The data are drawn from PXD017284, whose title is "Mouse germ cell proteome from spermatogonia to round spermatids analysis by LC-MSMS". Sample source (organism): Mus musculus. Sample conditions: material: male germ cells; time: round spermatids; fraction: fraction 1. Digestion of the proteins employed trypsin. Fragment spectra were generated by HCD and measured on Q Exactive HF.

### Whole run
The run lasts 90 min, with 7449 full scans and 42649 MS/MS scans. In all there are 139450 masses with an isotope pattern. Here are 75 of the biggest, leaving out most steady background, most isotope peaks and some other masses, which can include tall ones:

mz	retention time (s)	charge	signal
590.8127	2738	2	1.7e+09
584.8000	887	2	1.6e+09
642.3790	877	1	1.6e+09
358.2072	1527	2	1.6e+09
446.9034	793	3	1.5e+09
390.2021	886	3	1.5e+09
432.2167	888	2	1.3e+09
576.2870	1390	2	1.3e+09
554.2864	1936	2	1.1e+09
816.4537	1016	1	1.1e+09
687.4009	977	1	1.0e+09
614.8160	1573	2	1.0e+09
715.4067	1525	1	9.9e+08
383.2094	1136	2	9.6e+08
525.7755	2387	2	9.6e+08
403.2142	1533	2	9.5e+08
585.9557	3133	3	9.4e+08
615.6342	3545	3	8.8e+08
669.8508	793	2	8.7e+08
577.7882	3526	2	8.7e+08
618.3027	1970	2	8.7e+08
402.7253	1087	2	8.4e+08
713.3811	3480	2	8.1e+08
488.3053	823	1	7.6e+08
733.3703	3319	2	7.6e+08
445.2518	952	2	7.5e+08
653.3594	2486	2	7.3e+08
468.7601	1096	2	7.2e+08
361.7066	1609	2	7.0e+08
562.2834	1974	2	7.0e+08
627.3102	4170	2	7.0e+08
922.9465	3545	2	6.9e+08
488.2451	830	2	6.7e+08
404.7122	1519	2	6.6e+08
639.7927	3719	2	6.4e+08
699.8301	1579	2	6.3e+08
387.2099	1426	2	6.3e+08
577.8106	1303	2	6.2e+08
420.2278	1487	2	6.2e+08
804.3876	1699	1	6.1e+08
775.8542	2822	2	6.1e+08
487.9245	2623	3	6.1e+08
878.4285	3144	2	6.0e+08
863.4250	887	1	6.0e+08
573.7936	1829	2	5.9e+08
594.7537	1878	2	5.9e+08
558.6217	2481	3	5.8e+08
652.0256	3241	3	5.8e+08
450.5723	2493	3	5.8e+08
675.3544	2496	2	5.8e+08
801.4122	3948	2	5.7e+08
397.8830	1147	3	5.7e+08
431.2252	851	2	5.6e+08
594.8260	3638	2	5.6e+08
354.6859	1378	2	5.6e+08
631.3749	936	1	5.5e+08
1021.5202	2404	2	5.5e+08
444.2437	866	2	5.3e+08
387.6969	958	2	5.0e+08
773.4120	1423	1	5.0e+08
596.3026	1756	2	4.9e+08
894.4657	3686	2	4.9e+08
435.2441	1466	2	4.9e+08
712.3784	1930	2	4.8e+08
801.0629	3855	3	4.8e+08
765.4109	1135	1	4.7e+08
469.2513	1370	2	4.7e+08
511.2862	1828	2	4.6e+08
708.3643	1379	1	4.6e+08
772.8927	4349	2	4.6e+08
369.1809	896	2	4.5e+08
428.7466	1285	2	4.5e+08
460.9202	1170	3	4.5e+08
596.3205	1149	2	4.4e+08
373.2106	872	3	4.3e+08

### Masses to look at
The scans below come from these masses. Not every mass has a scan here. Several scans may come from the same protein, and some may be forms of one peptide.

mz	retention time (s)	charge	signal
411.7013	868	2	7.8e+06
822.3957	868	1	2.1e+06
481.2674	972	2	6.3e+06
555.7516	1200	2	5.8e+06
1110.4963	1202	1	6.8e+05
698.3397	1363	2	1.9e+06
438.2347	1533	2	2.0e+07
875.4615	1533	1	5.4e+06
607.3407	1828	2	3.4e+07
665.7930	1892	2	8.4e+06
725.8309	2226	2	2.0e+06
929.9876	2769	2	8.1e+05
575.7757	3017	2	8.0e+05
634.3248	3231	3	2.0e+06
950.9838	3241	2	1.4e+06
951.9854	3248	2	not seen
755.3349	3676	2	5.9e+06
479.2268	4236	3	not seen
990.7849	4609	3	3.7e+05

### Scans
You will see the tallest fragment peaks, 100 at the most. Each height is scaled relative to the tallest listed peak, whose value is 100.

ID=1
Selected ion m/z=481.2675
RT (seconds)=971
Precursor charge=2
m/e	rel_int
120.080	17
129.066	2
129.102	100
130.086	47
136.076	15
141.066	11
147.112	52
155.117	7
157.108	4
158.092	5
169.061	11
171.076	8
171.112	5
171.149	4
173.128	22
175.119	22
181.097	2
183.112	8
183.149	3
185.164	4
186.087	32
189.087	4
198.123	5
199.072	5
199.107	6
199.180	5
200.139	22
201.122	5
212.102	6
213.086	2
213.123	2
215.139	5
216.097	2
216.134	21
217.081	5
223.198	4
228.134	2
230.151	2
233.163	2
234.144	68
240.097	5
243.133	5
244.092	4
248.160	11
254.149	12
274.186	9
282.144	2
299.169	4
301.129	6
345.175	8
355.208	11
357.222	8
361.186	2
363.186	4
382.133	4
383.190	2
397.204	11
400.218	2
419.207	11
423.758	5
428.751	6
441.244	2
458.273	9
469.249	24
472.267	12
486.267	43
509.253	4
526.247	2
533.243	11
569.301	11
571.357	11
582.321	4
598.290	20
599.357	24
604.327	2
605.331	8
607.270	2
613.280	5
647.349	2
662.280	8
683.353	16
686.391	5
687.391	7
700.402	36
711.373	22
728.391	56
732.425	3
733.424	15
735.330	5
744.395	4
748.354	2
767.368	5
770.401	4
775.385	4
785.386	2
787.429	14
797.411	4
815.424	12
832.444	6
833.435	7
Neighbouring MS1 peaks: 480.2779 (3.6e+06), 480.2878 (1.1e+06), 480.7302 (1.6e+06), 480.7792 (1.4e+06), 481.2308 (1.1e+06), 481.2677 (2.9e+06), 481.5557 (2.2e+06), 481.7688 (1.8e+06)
Annotated peaks:
147.112 → y1
234.144 → y2
363.186 → y3
357.222 → b3
486.267 → b4
728.391 → b6
815.424 → b7
129.102 → y1-H2O
130.086 → y1-NH3
216.134 → y2-H2O
345.175 → y3-H2O
582.321 → b5-NH3
797.411 → b7-H2O
458.273 → a4
700.402 → a6
787.429 → a7
472.267 → precursor-H2O++
Plausible peptides:
  RLSELESK 99%

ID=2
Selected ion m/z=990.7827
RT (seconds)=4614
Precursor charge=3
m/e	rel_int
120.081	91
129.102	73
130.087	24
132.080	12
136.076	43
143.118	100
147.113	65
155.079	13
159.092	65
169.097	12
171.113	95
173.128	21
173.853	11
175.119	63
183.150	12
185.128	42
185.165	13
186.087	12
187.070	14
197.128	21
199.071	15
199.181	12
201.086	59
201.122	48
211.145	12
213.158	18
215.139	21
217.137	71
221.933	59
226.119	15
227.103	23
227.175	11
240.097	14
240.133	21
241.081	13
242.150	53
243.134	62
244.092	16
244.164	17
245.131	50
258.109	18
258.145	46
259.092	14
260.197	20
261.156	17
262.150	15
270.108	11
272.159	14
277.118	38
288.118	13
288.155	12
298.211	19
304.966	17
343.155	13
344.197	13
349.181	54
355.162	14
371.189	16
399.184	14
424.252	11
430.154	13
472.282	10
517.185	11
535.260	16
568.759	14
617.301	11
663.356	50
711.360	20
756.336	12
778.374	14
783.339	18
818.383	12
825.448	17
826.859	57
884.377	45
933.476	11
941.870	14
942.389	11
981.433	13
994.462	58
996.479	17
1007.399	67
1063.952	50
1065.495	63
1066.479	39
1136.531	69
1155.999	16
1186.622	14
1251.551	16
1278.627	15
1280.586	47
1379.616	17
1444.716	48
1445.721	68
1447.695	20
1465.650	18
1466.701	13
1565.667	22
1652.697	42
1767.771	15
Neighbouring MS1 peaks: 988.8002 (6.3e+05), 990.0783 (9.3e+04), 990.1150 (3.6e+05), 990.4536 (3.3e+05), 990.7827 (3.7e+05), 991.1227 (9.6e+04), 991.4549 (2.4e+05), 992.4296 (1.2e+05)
Annotated peaks:
175.119 → y1
262.150 → y2
349.181 → y3
535.260 → y4
663.356 → y5
778.374 → y6
994.462 → y8
1065.495 → y9
1136.531 → y10
1251.551 → y11
1379.616 → y12
1565.667 → y14
783.339 → y14++
1652.697 → y15
826.859 → y15++
1767.771 → y16
884.377 → y16++
941.870 → y17++
1007.399 → y18++
1063.952 → y19++
1155.999 → y21++
171.113 → b2
242.150 → b3
371.189 → b4
711.360 → b8-H2O
143.118 → a2
258.109 → DAA internal
270.108 → AES-H2O internal
272.159 → SLA internal
288.118 → AES internal
288.155 → SSL internal
298.211 → LAL internal
430.154 → GEQD internal
159.092 → imm(W)
Plausible peptides:
  GLAESSLALLMDN[+0.9840]SGEQDAASEDKWSSR as its M+2 isotope 90%

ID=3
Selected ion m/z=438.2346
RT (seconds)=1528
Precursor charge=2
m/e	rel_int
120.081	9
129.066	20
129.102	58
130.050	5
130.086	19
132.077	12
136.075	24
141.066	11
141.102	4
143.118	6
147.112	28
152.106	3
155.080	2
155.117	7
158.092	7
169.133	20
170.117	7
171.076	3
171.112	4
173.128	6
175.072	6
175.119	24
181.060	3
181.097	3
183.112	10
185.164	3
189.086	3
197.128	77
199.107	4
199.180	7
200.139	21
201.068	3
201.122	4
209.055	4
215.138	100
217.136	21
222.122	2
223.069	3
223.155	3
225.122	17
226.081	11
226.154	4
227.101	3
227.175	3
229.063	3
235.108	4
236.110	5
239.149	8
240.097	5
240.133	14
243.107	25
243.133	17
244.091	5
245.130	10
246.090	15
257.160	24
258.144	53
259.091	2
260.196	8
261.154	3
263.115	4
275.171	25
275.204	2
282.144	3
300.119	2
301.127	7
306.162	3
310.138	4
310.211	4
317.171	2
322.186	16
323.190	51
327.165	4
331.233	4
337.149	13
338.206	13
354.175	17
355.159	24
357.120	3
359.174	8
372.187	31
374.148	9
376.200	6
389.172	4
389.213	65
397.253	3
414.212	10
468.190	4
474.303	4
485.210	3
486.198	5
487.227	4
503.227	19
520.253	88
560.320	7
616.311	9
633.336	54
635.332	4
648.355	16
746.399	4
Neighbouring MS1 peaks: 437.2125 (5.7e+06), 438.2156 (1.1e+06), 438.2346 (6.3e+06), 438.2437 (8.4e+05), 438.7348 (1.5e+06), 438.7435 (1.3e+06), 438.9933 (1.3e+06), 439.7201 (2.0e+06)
Annotated peaks:
147.112 → y1
275.171 → y2
389.213 → y3
520.253 → y4
633.336 → y5
317.171 → y5++
243.133 → b2
129.102 → y1-H2O
130.086 → y1-NH3
257.160 → y2-H2O
258.144 → y2-NH3
372.187 → y3-NH3
503.227 → y4-NH3
616.311 → y5-NH3
225.122 → b2-H2O
338.206 → b3-H2O
215.138 → a2
359.174 → LMN internal
374.148 → MNQ internal
Plausible peptides:
  ELLMNQK 99%

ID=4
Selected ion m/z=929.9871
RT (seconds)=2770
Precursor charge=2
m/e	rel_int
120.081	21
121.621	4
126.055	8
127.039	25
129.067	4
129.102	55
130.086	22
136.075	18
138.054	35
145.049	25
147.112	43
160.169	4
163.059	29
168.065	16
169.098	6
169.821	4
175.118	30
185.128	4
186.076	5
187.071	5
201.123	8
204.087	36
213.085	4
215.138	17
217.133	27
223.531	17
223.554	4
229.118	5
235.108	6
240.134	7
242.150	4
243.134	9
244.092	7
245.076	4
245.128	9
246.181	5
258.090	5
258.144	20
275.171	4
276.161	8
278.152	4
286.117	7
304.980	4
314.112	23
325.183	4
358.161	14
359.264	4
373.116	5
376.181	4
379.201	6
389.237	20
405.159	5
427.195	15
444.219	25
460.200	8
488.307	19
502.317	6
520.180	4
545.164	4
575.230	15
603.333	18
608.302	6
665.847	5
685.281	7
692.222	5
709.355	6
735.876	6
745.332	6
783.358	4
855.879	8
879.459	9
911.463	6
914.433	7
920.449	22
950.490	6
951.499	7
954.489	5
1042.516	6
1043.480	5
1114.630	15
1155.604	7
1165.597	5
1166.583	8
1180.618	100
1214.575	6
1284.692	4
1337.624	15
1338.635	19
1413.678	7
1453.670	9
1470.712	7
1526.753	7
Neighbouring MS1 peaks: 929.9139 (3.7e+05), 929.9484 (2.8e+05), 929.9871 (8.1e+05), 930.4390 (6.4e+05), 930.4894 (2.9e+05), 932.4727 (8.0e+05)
Annotated peaks:
147.112 → y1
389.237 → y3
502.317 → y4
1114.630 → y10
460.200 → b4
575.230 → b5
745.332 → b7
1470.712 → b14
735.876 → b14++
129.102 → y1-H2O
130.086 → y1-NH3
258.144 → y2-H2O
Plausible peptides:
  KSEDDGIGKENLAILEK 90%

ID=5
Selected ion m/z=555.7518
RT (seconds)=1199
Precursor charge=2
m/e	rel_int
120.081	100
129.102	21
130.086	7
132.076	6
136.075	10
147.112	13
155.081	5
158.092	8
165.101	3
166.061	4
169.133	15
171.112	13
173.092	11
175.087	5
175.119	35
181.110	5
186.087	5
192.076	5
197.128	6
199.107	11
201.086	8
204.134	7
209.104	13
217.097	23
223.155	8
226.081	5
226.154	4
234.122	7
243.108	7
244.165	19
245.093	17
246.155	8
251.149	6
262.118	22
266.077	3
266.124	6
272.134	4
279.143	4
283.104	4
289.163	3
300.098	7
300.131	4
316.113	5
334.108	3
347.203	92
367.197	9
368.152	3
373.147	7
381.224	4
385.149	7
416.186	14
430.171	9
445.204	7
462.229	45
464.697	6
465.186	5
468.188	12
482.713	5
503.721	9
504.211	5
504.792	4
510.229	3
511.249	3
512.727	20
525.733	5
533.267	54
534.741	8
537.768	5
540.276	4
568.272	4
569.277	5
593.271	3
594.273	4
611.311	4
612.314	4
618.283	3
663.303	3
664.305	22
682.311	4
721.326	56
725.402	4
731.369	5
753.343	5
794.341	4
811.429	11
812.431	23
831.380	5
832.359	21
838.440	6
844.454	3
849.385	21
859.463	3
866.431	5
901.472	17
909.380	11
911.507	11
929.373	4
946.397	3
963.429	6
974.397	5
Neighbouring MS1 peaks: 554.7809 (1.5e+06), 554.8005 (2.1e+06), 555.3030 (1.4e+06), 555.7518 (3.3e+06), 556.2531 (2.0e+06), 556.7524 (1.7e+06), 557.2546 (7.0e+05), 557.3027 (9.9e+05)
Annotated peaks:
175.119 → y1
246.155 → y2
347.203 → y3
462.229 → y4
533.267 → y5
664.305 → y6
721.326 → y7
849.385 → y8
963.429 → y9
262.118 → b2
158.092 → y1-NH3
445.204 → y4-NH3
831.380 → y8-H2O
832.359 → y8-NH3
946.397 → y9-NH3
245.093 → b2-NH3
373.147 → b3-NH3
430.171 → b4-NH3
234.122 → a2
155.081 → TA-H2O internal
173.092 → TA internal
186.087 → QG internal
243.108 → NQ internal
300.131 → NQG internal
120.081 → imm(F)
Plausible peptides:
  FNQGMAN[+0.9840]TAR 99%

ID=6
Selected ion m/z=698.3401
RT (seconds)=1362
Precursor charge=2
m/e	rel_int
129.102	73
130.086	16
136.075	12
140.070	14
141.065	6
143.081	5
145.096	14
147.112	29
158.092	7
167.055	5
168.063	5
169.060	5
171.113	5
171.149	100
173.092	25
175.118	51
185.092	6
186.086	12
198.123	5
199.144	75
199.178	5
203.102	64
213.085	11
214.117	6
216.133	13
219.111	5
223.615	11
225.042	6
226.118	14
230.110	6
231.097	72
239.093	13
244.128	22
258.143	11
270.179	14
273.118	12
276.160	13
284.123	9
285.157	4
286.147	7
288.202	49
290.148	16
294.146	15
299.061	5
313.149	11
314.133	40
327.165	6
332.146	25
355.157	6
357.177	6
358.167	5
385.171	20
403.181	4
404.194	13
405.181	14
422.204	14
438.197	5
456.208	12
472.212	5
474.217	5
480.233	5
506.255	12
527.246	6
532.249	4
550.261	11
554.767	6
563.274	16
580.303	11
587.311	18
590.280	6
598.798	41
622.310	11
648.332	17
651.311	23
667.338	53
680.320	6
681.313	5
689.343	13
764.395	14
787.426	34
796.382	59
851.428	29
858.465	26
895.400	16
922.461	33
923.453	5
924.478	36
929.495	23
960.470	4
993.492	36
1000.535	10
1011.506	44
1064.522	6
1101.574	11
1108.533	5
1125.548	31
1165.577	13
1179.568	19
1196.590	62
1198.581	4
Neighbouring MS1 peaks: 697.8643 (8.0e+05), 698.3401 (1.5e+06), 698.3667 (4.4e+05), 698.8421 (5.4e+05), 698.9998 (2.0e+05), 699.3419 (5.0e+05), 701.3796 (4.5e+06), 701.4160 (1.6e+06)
Annotated peaks:
147.112 → y1
294.146 → y2
422.204 → y3
550.261 → y4
651.311 → y5
764.395 → y6
851.428 → y7
922.461 → y8
993.492 → y9
1064.522 → y10
1165.577 → y11
231.097 → b2
332.146 → b3
403.181 → b4
474.217 → b5
129.102 → y1-H2O
130.086 → y1-NH3
404.194 → y3-H2O
405.181 → y3-NH3
532.249 → y4-H2O
587.311 → y5-CH4SO
787.426 → y7-CH4SO
858.465 → y8-CH4SO
929.495 → y9-CH4SO
1000.535 → y10-CH4SO
213.085 → b2-H2O
314.133 → b3-H2O
385.171 → b4-H2O
456.208 → b5-H2O
527.246 → b6-H2O
203.102 → a2
689.343 → precursor-H2O++
214.117 → AAA internal
226.118 → TAA-H2O internal
230.110 → AAS internal
244.128 → TAA internal
Plausible peptides:
  TETAAASLTQQM[+15.9949]K 99%
Likely interfering peptide: VVANSKESYELR [z=2] - y1 175.118, b2 199.144, b3 270.179, y2 288.202, y4 580.303, y5 667.338, y6 796.382, y7 924.478, y8 1011.506, y9 1125.548, y10 1196.590

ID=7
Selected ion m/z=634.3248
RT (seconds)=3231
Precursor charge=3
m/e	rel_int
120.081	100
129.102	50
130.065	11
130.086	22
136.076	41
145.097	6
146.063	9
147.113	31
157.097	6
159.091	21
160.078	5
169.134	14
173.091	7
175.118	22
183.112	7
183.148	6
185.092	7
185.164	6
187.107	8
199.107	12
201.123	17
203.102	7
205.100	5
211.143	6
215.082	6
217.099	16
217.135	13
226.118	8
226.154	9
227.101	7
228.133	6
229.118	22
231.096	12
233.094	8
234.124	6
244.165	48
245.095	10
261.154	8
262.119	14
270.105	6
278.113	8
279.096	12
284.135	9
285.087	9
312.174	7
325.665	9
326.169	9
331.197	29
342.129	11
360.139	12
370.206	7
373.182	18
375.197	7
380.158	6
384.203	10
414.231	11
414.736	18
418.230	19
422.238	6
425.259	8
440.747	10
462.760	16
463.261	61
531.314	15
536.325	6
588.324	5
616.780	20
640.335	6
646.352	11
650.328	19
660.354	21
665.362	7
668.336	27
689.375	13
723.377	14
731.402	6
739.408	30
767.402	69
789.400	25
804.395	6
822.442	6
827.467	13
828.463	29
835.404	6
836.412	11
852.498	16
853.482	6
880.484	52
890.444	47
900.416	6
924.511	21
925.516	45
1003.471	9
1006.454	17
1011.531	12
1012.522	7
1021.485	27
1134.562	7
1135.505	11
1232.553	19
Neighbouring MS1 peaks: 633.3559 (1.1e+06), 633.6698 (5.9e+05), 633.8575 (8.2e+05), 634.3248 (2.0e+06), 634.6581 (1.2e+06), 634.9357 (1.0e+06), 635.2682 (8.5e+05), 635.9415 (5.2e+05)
Annotated peaks:
147.113 → y1
244.165 → y2
331.197 → y3
418.230 → y4
531.314 → y5
660.354 → y6
789.400 → y7
890.444 → y8
1021.485 → y9
1134.562 → y10
373.182 → b3
668.336 → b6
767.402 → b7
384.203 → b7++
880.484 → b8
440.747 → b8++
1011.531 → b9
129.102 → y1-H2O
130.086 → y1-NH3
226.154 → y2-H2O
157.097 → y3-H2O++
1003.471 → y9-H2O
650.328 → b6-H2O
325.665 → b6-H2O++
375.197 → b7-H2O++
640.335 → a6
739.408 → a7
342.129 → TEE-H2O internal
360.139 → TEE internal
Plausible peptides:
  SERPPTVLMTEELSSPK 99%

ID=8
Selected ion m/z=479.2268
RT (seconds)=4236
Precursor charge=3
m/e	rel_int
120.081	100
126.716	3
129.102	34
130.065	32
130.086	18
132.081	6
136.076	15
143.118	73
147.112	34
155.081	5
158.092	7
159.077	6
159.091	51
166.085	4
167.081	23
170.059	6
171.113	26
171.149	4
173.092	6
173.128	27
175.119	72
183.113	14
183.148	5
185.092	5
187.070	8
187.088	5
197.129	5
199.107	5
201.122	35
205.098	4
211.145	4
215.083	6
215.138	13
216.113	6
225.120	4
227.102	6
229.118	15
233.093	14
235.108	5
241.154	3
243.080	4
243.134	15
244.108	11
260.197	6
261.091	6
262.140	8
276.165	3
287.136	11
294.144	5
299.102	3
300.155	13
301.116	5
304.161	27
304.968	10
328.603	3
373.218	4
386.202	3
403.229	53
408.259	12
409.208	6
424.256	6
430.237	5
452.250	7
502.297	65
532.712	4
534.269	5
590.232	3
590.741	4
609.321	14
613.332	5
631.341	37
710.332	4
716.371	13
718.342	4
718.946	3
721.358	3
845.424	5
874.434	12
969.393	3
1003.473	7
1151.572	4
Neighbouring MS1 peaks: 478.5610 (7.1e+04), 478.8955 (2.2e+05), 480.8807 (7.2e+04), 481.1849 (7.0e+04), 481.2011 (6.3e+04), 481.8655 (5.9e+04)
Annotated peaks:
175.119 → y1
304.161 → y2
403.229 → y3
502.297 → y4
631.341 → y5
874.434 → y7
1003.473 → y8
171.113 → b2
300.155 → b3
158.092 → y1-NH3
287.136 → y2-NH3
386.202 → y3-NH3
613.332 → y5-H2O
143.118 → a2
159.077 → EG-CO internal
187.070 → EG internal
201.122 → EV-CO internal
215.138 → LE-CO internal
216.113 → GW-CO internal
225.120 → LE-H2O internal
229.118 → EV internal
233.093 → EM-CO internal
243.080 → EM-H2O internal
243.134 → LE internal
244.108 → GW internal
261.091 → EM internal
159.091 → imm(W)
Plausible peptides:
  GLEMEGWEVVER as its M+2 isotope 90%

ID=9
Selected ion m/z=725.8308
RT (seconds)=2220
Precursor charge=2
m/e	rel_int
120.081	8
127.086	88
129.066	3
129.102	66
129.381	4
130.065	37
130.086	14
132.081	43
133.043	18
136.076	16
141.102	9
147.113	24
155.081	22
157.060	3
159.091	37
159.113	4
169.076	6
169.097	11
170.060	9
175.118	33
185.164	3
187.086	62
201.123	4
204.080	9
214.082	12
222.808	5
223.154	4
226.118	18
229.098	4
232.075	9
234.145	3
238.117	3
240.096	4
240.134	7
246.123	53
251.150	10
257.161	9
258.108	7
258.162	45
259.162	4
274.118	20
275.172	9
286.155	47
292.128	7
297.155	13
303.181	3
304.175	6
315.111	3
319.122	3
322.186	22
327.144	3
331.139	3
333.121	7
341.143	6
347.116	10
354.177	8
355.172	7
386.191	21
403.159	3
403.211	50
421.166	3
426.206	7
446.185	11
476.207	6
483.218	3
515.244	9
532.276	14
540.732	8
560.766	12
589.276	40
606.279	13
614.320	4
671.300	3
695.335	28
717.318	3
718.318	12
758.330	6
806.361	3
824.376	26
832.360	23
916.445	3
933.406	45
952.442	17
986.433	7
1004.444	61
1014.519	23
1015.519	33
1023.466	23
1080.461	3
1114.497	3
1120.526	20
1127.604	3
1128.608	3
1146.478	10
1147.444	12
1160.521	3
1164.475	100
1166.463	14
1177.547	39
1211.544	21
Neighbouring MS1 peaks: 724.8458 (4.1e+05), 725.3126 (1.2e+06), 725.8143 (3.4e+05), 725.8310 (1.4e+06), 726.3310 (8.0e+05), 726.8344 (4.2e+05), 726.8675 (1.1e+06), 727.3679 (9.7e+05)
Annotated peaks:
147.113 → y1
275.172 → y2
532.276 → y4
695.335 → y5
824.376 → y6
952.442 → y7
1023.466 → y8
1120.526 → y9
560.766 → y9++
1177.547 → y10
589.276 → y10++
274.118 → b2
331.139 → b3
129.102 → y1-H2O
130.086 → y1-NH3
257.161 → y2-H2O
515.244 → y4-NH3
806.361 → y6-H2O
1160.521 → y10-NH3
246.123 → a2
717.318 → precursor-NH3++
226.118 → GPA internal
297.155 → PAQ internal
354.177 → GPAQ internal
136.076 → imm(Y)
159.091 → imm(W)
Plausible peptides:
  SWGPAQEYQEQK 99%
Likely interfering peptide: VWC[+57.0215]ATNEGEPMR [z=2] - y1 175.118, b2 286.155, y3 403.211, b3 446.185, y6 718.318, y7 832.360, y8 933.406, y9 1004.444, y10 1164.475

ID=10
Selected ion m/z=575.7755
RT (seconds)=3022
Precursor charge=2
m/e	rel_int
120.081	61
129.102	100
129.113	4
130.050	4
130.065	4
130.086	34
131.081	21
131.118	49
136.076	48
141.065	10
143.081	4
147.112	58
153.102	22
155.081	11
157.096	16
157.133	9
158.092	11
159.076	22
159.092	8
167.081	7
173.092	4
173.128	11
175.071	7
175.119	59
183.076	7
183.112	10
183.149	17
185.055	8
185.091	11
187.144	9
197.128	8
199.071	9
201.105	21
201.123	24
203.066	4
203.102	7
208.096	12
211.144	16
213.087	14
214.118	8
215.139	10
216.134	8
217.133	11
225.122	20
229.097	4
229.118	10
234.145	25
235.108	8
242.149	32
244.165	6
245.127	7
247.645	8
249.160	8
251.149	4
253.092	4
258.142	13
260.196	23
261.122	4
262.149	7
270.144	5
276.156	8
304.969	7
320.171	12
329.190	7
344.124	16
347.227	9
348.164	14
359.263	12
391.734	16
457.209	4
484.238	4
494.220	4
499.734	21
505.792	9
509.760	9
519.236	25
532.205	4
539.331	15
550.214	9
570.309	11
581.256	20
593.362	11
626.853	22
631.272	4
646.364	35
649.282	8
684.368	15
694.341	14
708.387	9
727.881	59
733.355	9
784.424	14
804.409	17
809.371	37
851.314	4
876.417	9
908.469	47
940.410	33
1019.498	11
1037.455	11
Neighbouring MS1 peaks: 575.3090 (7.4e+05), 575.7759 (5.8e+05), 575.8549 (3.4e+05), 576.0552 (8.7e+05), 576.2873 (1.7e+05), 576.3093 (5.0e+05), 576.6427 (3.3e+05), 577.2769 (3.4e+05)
Annotated peaks:
147.112 → y1
276.156 → y2
494.220 → y4
581.256 → y5
694.341 → y6
809.371 → y7
940.410 → y8
1037.455 → y9
519.236 → y9++
211.144 → b2
457.209 → b4
129.102 → y1-H2O
130.086 → y1-NH3
258.142 → y2-H2O
183.149 → a2
Plausible peptides:
  IPMDISSMEK 99%
Likely interfering peptide: LQAEDSFVLK [z=2] - b2 242.149, y2 260.196, y3 359.263, y5 593.362, y6 708.387, y8 908.469

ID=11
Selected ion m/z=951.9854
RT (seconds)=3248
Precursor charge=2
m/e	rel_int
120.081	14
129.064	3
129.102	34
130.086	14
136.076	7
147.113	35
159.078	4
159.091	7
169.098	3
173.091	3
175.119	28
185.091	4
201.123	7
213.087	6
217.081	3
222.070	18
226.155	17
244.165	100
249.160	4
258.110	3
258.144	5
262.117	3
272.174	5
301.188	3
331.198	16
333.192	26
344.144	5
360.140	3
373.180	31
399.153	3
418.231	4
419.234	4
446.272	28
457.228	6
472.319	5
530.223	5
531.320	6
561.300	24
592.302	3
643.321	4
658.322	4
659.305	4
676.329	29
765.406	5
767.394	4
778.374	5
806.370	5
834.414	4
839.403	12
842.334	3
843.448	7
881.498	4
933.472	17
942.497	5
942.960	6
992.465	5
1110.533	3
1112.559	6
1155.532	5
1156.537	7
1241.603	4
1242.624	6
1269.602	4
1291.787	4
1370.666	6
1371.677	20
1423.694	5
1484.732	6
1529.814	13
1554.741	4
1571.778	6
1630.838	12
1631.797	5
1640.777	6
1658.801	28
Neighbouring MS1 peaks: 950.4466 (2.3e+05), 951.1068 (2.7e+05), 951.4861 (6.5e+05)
Annotated peaks:
147.113 → y1
244.165 → y2
331.198 → y3
418.231 → y4
531.320 → y5
217.081 → b2
373.180 → b3
767.394 → b7
1112.559 → b10
1241.603 → b11
1370.666 → b12
129.102 → y1-H2O
130.086 → y1-NH3
226.155 → y2-H2O
643.321 → y6-NH3
1640.777 → b15-NH3
360.140 → TEE internal
1371.677 → b12 13C
Plausible peptides:
  SERPPTVLMTEELSSPK as its M+2 isotope 99%

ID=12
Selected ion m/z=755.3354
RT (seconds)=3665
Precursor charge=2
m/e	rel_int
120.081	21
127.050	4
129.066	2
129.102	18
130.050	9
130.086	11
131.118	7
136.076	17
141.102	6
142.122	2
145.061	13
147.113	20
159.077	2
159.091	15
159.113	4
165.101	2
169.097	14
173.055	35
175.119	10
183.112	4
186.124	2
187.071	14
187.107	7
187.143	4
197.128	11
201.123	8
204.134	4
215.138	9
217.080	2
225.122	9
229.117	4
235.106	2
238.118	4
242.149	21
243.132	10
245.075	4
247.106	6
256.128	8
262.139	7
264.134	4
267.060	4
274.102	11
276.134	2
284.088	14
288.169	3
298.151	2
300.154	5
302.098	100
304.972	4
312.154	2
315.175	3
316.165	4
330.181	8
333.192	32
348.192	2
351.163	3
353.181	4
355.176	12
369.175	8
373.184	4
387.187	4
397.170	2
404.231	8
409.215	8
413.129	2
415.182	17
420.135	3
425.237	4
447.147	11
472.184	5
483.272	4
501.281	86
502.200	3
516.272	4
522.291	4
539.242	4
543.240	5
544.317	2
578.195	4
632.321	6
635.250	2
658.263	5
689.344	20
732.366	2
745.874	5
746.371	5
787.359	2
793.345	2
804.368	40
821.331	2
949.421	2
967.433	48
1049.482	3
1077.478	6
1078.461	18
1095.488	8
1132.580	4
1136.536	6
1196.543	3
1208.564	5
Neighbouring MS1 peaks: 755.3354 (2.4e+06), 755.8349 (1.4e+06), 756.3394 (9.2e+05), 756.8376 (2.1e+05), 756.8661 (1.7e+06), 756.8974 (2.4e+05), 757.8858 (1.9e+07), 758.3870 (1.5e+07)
Annotated peaks:
147.113 → y1
333.192 → y2
404.231 → y3
501.281 → y4
632.321 → y5
689.344 → y6
804.368 → y7
967.433 → y8
1095.488 → y9
1208.564 → y10
173.055 → b2
302.098 → b3
415.182 → b4
543.240 → b5
821.331 → b7
129.102 → y1-H2O
130.086 → y1-NH3
316.165 → y2-NH3
483.272 → y4-H2O
1078.461 → y9-NH3
284.088 → b3-H2O
397.170 → b4-H2O
145.061 → a2
274.102 → a3
387.187 → a4
141.102 → PA-CO internal
159.077 → GE-CO internal
169.097 → PA internal
187.071 → GE internal
215.138 → EL-CO internal
225.122 → EL-H2O internal
242.149 → LQ internal
243.132 → EL internal
300.154 → GEL internal
355.176 → PAW internal
136.076 → imm(Y)
159.091 → imm(W)
Plausible peptides:
  DGELQYN[+0.9840]GMPAWK 99%

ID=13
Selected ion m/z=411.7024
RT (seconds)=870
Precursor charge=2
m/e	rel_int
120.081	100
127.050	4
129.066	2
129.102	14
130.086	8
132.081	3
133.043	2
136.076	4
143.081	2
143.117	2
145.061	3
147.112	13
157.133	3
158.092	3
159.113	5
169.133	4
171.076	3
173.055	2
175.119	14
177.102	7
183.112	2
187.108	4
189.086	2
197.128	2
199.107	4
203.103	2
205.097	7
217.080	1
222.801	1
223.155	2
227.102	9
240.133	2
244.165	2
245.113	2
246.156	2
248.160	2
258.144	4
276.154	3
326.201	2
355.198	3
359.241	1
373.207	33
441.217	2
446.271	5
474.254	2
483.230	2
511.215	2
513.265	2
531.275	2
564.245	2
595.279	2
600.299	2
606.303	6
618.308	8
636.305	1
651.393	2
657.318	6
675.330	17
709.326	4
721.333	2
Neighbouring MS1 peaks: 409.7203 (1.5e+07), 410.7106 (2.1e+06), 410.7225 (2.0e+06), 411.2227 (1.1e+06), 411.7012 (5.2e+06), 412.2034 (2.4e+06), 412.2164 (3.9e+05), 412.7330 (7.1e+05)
Annotated peaks:
147.112 → y1
276.154 → y2
373.207 → y3
474.254 → y4
531.275 → y5
618.308 → y6
675.330 → y7
205.097 → b2
129.102 → y1-H2O
130.086 → y1-NH3
258.144 → y2-H2O
355.198 → y3-H2O
513.265 → y5-H2O
600.299 → y6-H2O
657.318 → y7-H2O
177.102 → a2
127.050 → GS-H2O internal
145.061 → GS internal
199.107 → TP internal
227.102 → PE internal
120.081 → imm(F)
Plausible peptides:
  FGSGTPEK 99%

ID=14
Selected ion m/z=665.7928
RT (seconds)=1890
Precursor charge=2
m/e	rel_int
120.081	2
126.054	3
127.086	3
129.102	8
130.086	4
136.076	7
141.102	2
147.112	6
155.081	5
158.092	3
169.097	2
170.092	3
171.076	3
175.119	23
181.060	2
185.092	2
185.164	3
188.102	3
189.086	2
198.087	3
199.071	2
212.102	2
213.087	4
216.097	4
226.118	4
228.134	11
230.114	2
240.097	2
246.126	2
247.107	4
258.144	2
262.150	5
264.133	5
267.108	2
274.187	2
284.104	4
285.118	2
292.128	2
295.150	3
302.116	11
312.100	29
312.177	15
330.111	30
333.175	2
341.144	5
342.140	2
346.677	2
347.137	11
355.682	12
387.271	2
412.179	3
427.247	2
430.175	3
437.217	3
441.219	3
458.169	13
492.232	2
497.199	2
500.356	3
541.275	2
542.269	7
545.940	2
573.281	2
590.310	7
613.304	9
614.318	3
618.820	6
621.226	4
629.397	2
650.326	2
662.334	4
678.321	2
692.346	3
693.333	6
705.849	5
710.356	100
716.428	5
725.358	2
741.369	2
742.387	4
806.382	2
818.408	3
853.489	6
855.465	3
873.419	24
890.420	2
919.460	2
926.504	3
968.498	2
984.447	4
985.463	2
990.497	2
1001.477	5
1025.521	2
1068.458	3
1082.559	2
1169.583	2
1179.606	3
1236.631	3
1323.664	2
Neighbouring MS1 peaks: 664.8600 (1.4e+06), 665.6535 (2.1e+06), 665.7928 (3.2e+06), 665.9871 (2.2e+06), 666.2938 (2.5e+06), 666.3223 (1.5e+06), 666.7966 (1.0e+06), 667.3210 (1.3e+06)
Annotated peaks:
175.119 → y1
312.177 → y2
441.219 → y3
542.269 → y4
613.304 → y5
710.356 → y6
355.682 → y6++
873.419 → y7
437.217 → y7++
1001.477 → y8
330.111 → b3
458.169 → b4
621.226 → b5
158.092 → y1-NH3
295.150 → y2-NH3
692.346 → y6-H2O
693.333 → y6-NH3
346.677 → y6-H2O++
984.447 → y8-NH3
492.232 → y8-H2O++
312.100 → b3-H2O
302.116 → a3
430.175 → a4
141.102 → PA-CO internal
169.097 → PA internal
228.134 → VQ internal
264.133 → QY-CO internal
267.108 → EH internal
292.128 → QY internal
136.076 → imm(Y)
Plausible peptides:
  C[+39.9949]SVQYPATEHR 70%

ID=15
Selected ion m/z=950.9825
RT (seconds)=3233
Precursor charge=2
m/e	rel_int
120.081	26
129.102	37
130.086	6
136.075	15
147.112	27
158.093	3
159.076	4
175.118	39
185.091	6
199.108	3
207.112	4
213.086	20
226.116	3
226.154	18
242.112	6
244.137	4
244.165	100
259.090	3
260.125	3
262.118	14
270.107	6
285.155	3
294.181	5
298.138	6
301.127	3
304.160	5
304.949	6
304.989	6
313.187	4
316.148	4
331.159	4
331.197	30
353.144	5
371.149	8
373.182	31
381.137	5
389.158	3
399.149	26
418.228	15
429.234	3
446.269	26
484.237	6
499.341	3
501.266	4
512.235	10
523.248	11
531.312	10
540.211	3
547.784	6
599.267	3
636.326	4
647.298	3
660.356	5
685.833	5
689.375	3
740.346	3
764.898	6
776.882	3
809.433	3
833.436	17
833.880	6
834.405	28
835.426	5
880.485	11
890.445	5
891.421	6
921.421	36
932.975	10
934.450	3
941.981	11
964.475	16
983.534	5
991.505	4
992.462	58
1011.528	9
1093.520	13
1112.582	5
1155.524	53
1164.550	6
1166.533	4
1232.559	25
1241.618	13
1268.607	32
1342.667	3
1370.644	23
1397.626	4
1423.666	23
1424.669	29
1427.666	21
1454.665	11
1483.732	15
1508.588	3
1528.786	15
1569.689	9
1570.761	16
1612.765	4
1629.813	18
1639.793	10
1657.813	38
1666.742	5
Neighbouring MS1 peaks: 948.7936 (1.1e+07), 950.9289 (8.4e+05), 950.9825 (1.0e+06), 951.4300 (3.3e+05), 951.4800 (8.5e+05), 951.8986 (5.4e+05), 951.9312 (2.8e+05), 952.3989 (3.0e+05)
Same neutral mass as scan 7, at another charge and at about the same time. Shared peaks include that scan's b9, y1, y2, y3, y4, y5, y6 and y8.
Annotated peaks:
147.112 → y1
244.165 → y2
331.197 → y3
418.228 → y4
531.312 → y5
660.356 → y6
890.445 → y8
1528.786 → y14
764.898 → y14++
373.182 → b3
880.485 → b8
1011.528 → b9
1112.582 → b10
1241.618 → b11
685.833 → b12++
1483.732 → b13
1570.761 → b14
1657.813 → b15
129.102 → y1-H2O
130.086 → y1-NH3
226.154 → y2-H2O
313.187 → y3-H2O
547.784 → b10-H2O++
776.882 → b14-H2O++
1639.793 → b15-H2O
983.534 → a9
1629.813 → a15
941.981 → precursor-H2O++
Plausible peptides:
  SERPPTVLMTEELSSPK 99%
Likely interfering peptide: FSPDGELYASGSEDGTLR [z=2] - y1 175.118, y4 446.269, y9 921.421, y10 992.462, y11 1155.524, y12 1268.607, y14 1454.665, y15 1569.689, y16 1666.742

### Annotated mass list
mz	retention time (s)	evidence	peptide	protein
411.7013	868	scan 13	FGSGTPEK	Carmil1
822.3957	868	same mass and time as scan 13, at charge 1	FGSGTPEK	Carmil1
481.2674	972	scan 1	RLSELESK	Cep55
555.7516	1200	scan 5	FNQGMAN[+0.9840]TAR	Creld2
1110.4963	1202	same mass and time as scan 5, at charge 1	FNQGMAN[+0.9840]TAR	Creld2
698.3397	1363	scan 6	TETAAASLTQQM[+15.9949]K	Cep55
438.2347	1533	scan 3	ELLMNQK	Fam107b
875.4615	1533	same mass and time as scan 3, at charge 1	ELLMNQK	Fam107b
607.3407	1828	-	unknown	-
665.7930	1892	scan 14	C[+39.9949]SVQYPATEHR (uncertain)	Cep55, if the peptide is right
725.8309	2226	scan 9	SWGPAQEYQEQK	Carmil1
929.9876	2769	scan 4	KSEDDGIGKENLAILEK	Ube2q1
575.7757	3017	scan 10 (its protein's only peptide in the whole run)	IPMDISSMEK	Cecr2 (rests on one peptide)
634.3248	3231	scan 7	SERPPTVLMTEELSSPK	Carmil1
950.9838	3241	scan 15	SERPPTVLMTEELSSPK	Carmil1
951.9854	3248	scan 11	SERPPTVLMTEELSSPK as its M+2 isotope	Carmil1
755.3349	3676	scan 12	DGELQYN[+0.9840]GMPAWK	Angel1
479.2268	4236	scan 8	GLEMEGWEVVER as its M+2 isotope	Dnajc11
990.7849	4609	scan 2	GLAESSLALLMDN[+0.9840]SGEQDAASEDKWSSR as its M+2 isotope	Angel1

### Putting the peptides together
- Scans 1 and 6: 2 peptides of Centrosomal protein of 55 kDa (Cep55, Q8BT07). These scans cover residues 138-145 and 209-221 of its 462 residues. Scan 14 may belong here too.
- Scans 2 and 12: 2 peptides of Protein angel homolog 1 (Angel1, Q8VCU0). These scans cover residues 85-112 and 445-457 of its 667 residues.
- Scans 7, 9, 11, 13 and 15: 3 peptides of F-actin-uncapping protein LRRC16A (Carmil1, Q6EDY6). These scans cover residues 1082-1098, 1225-1232 and 1335-1346 of its 1374 residues.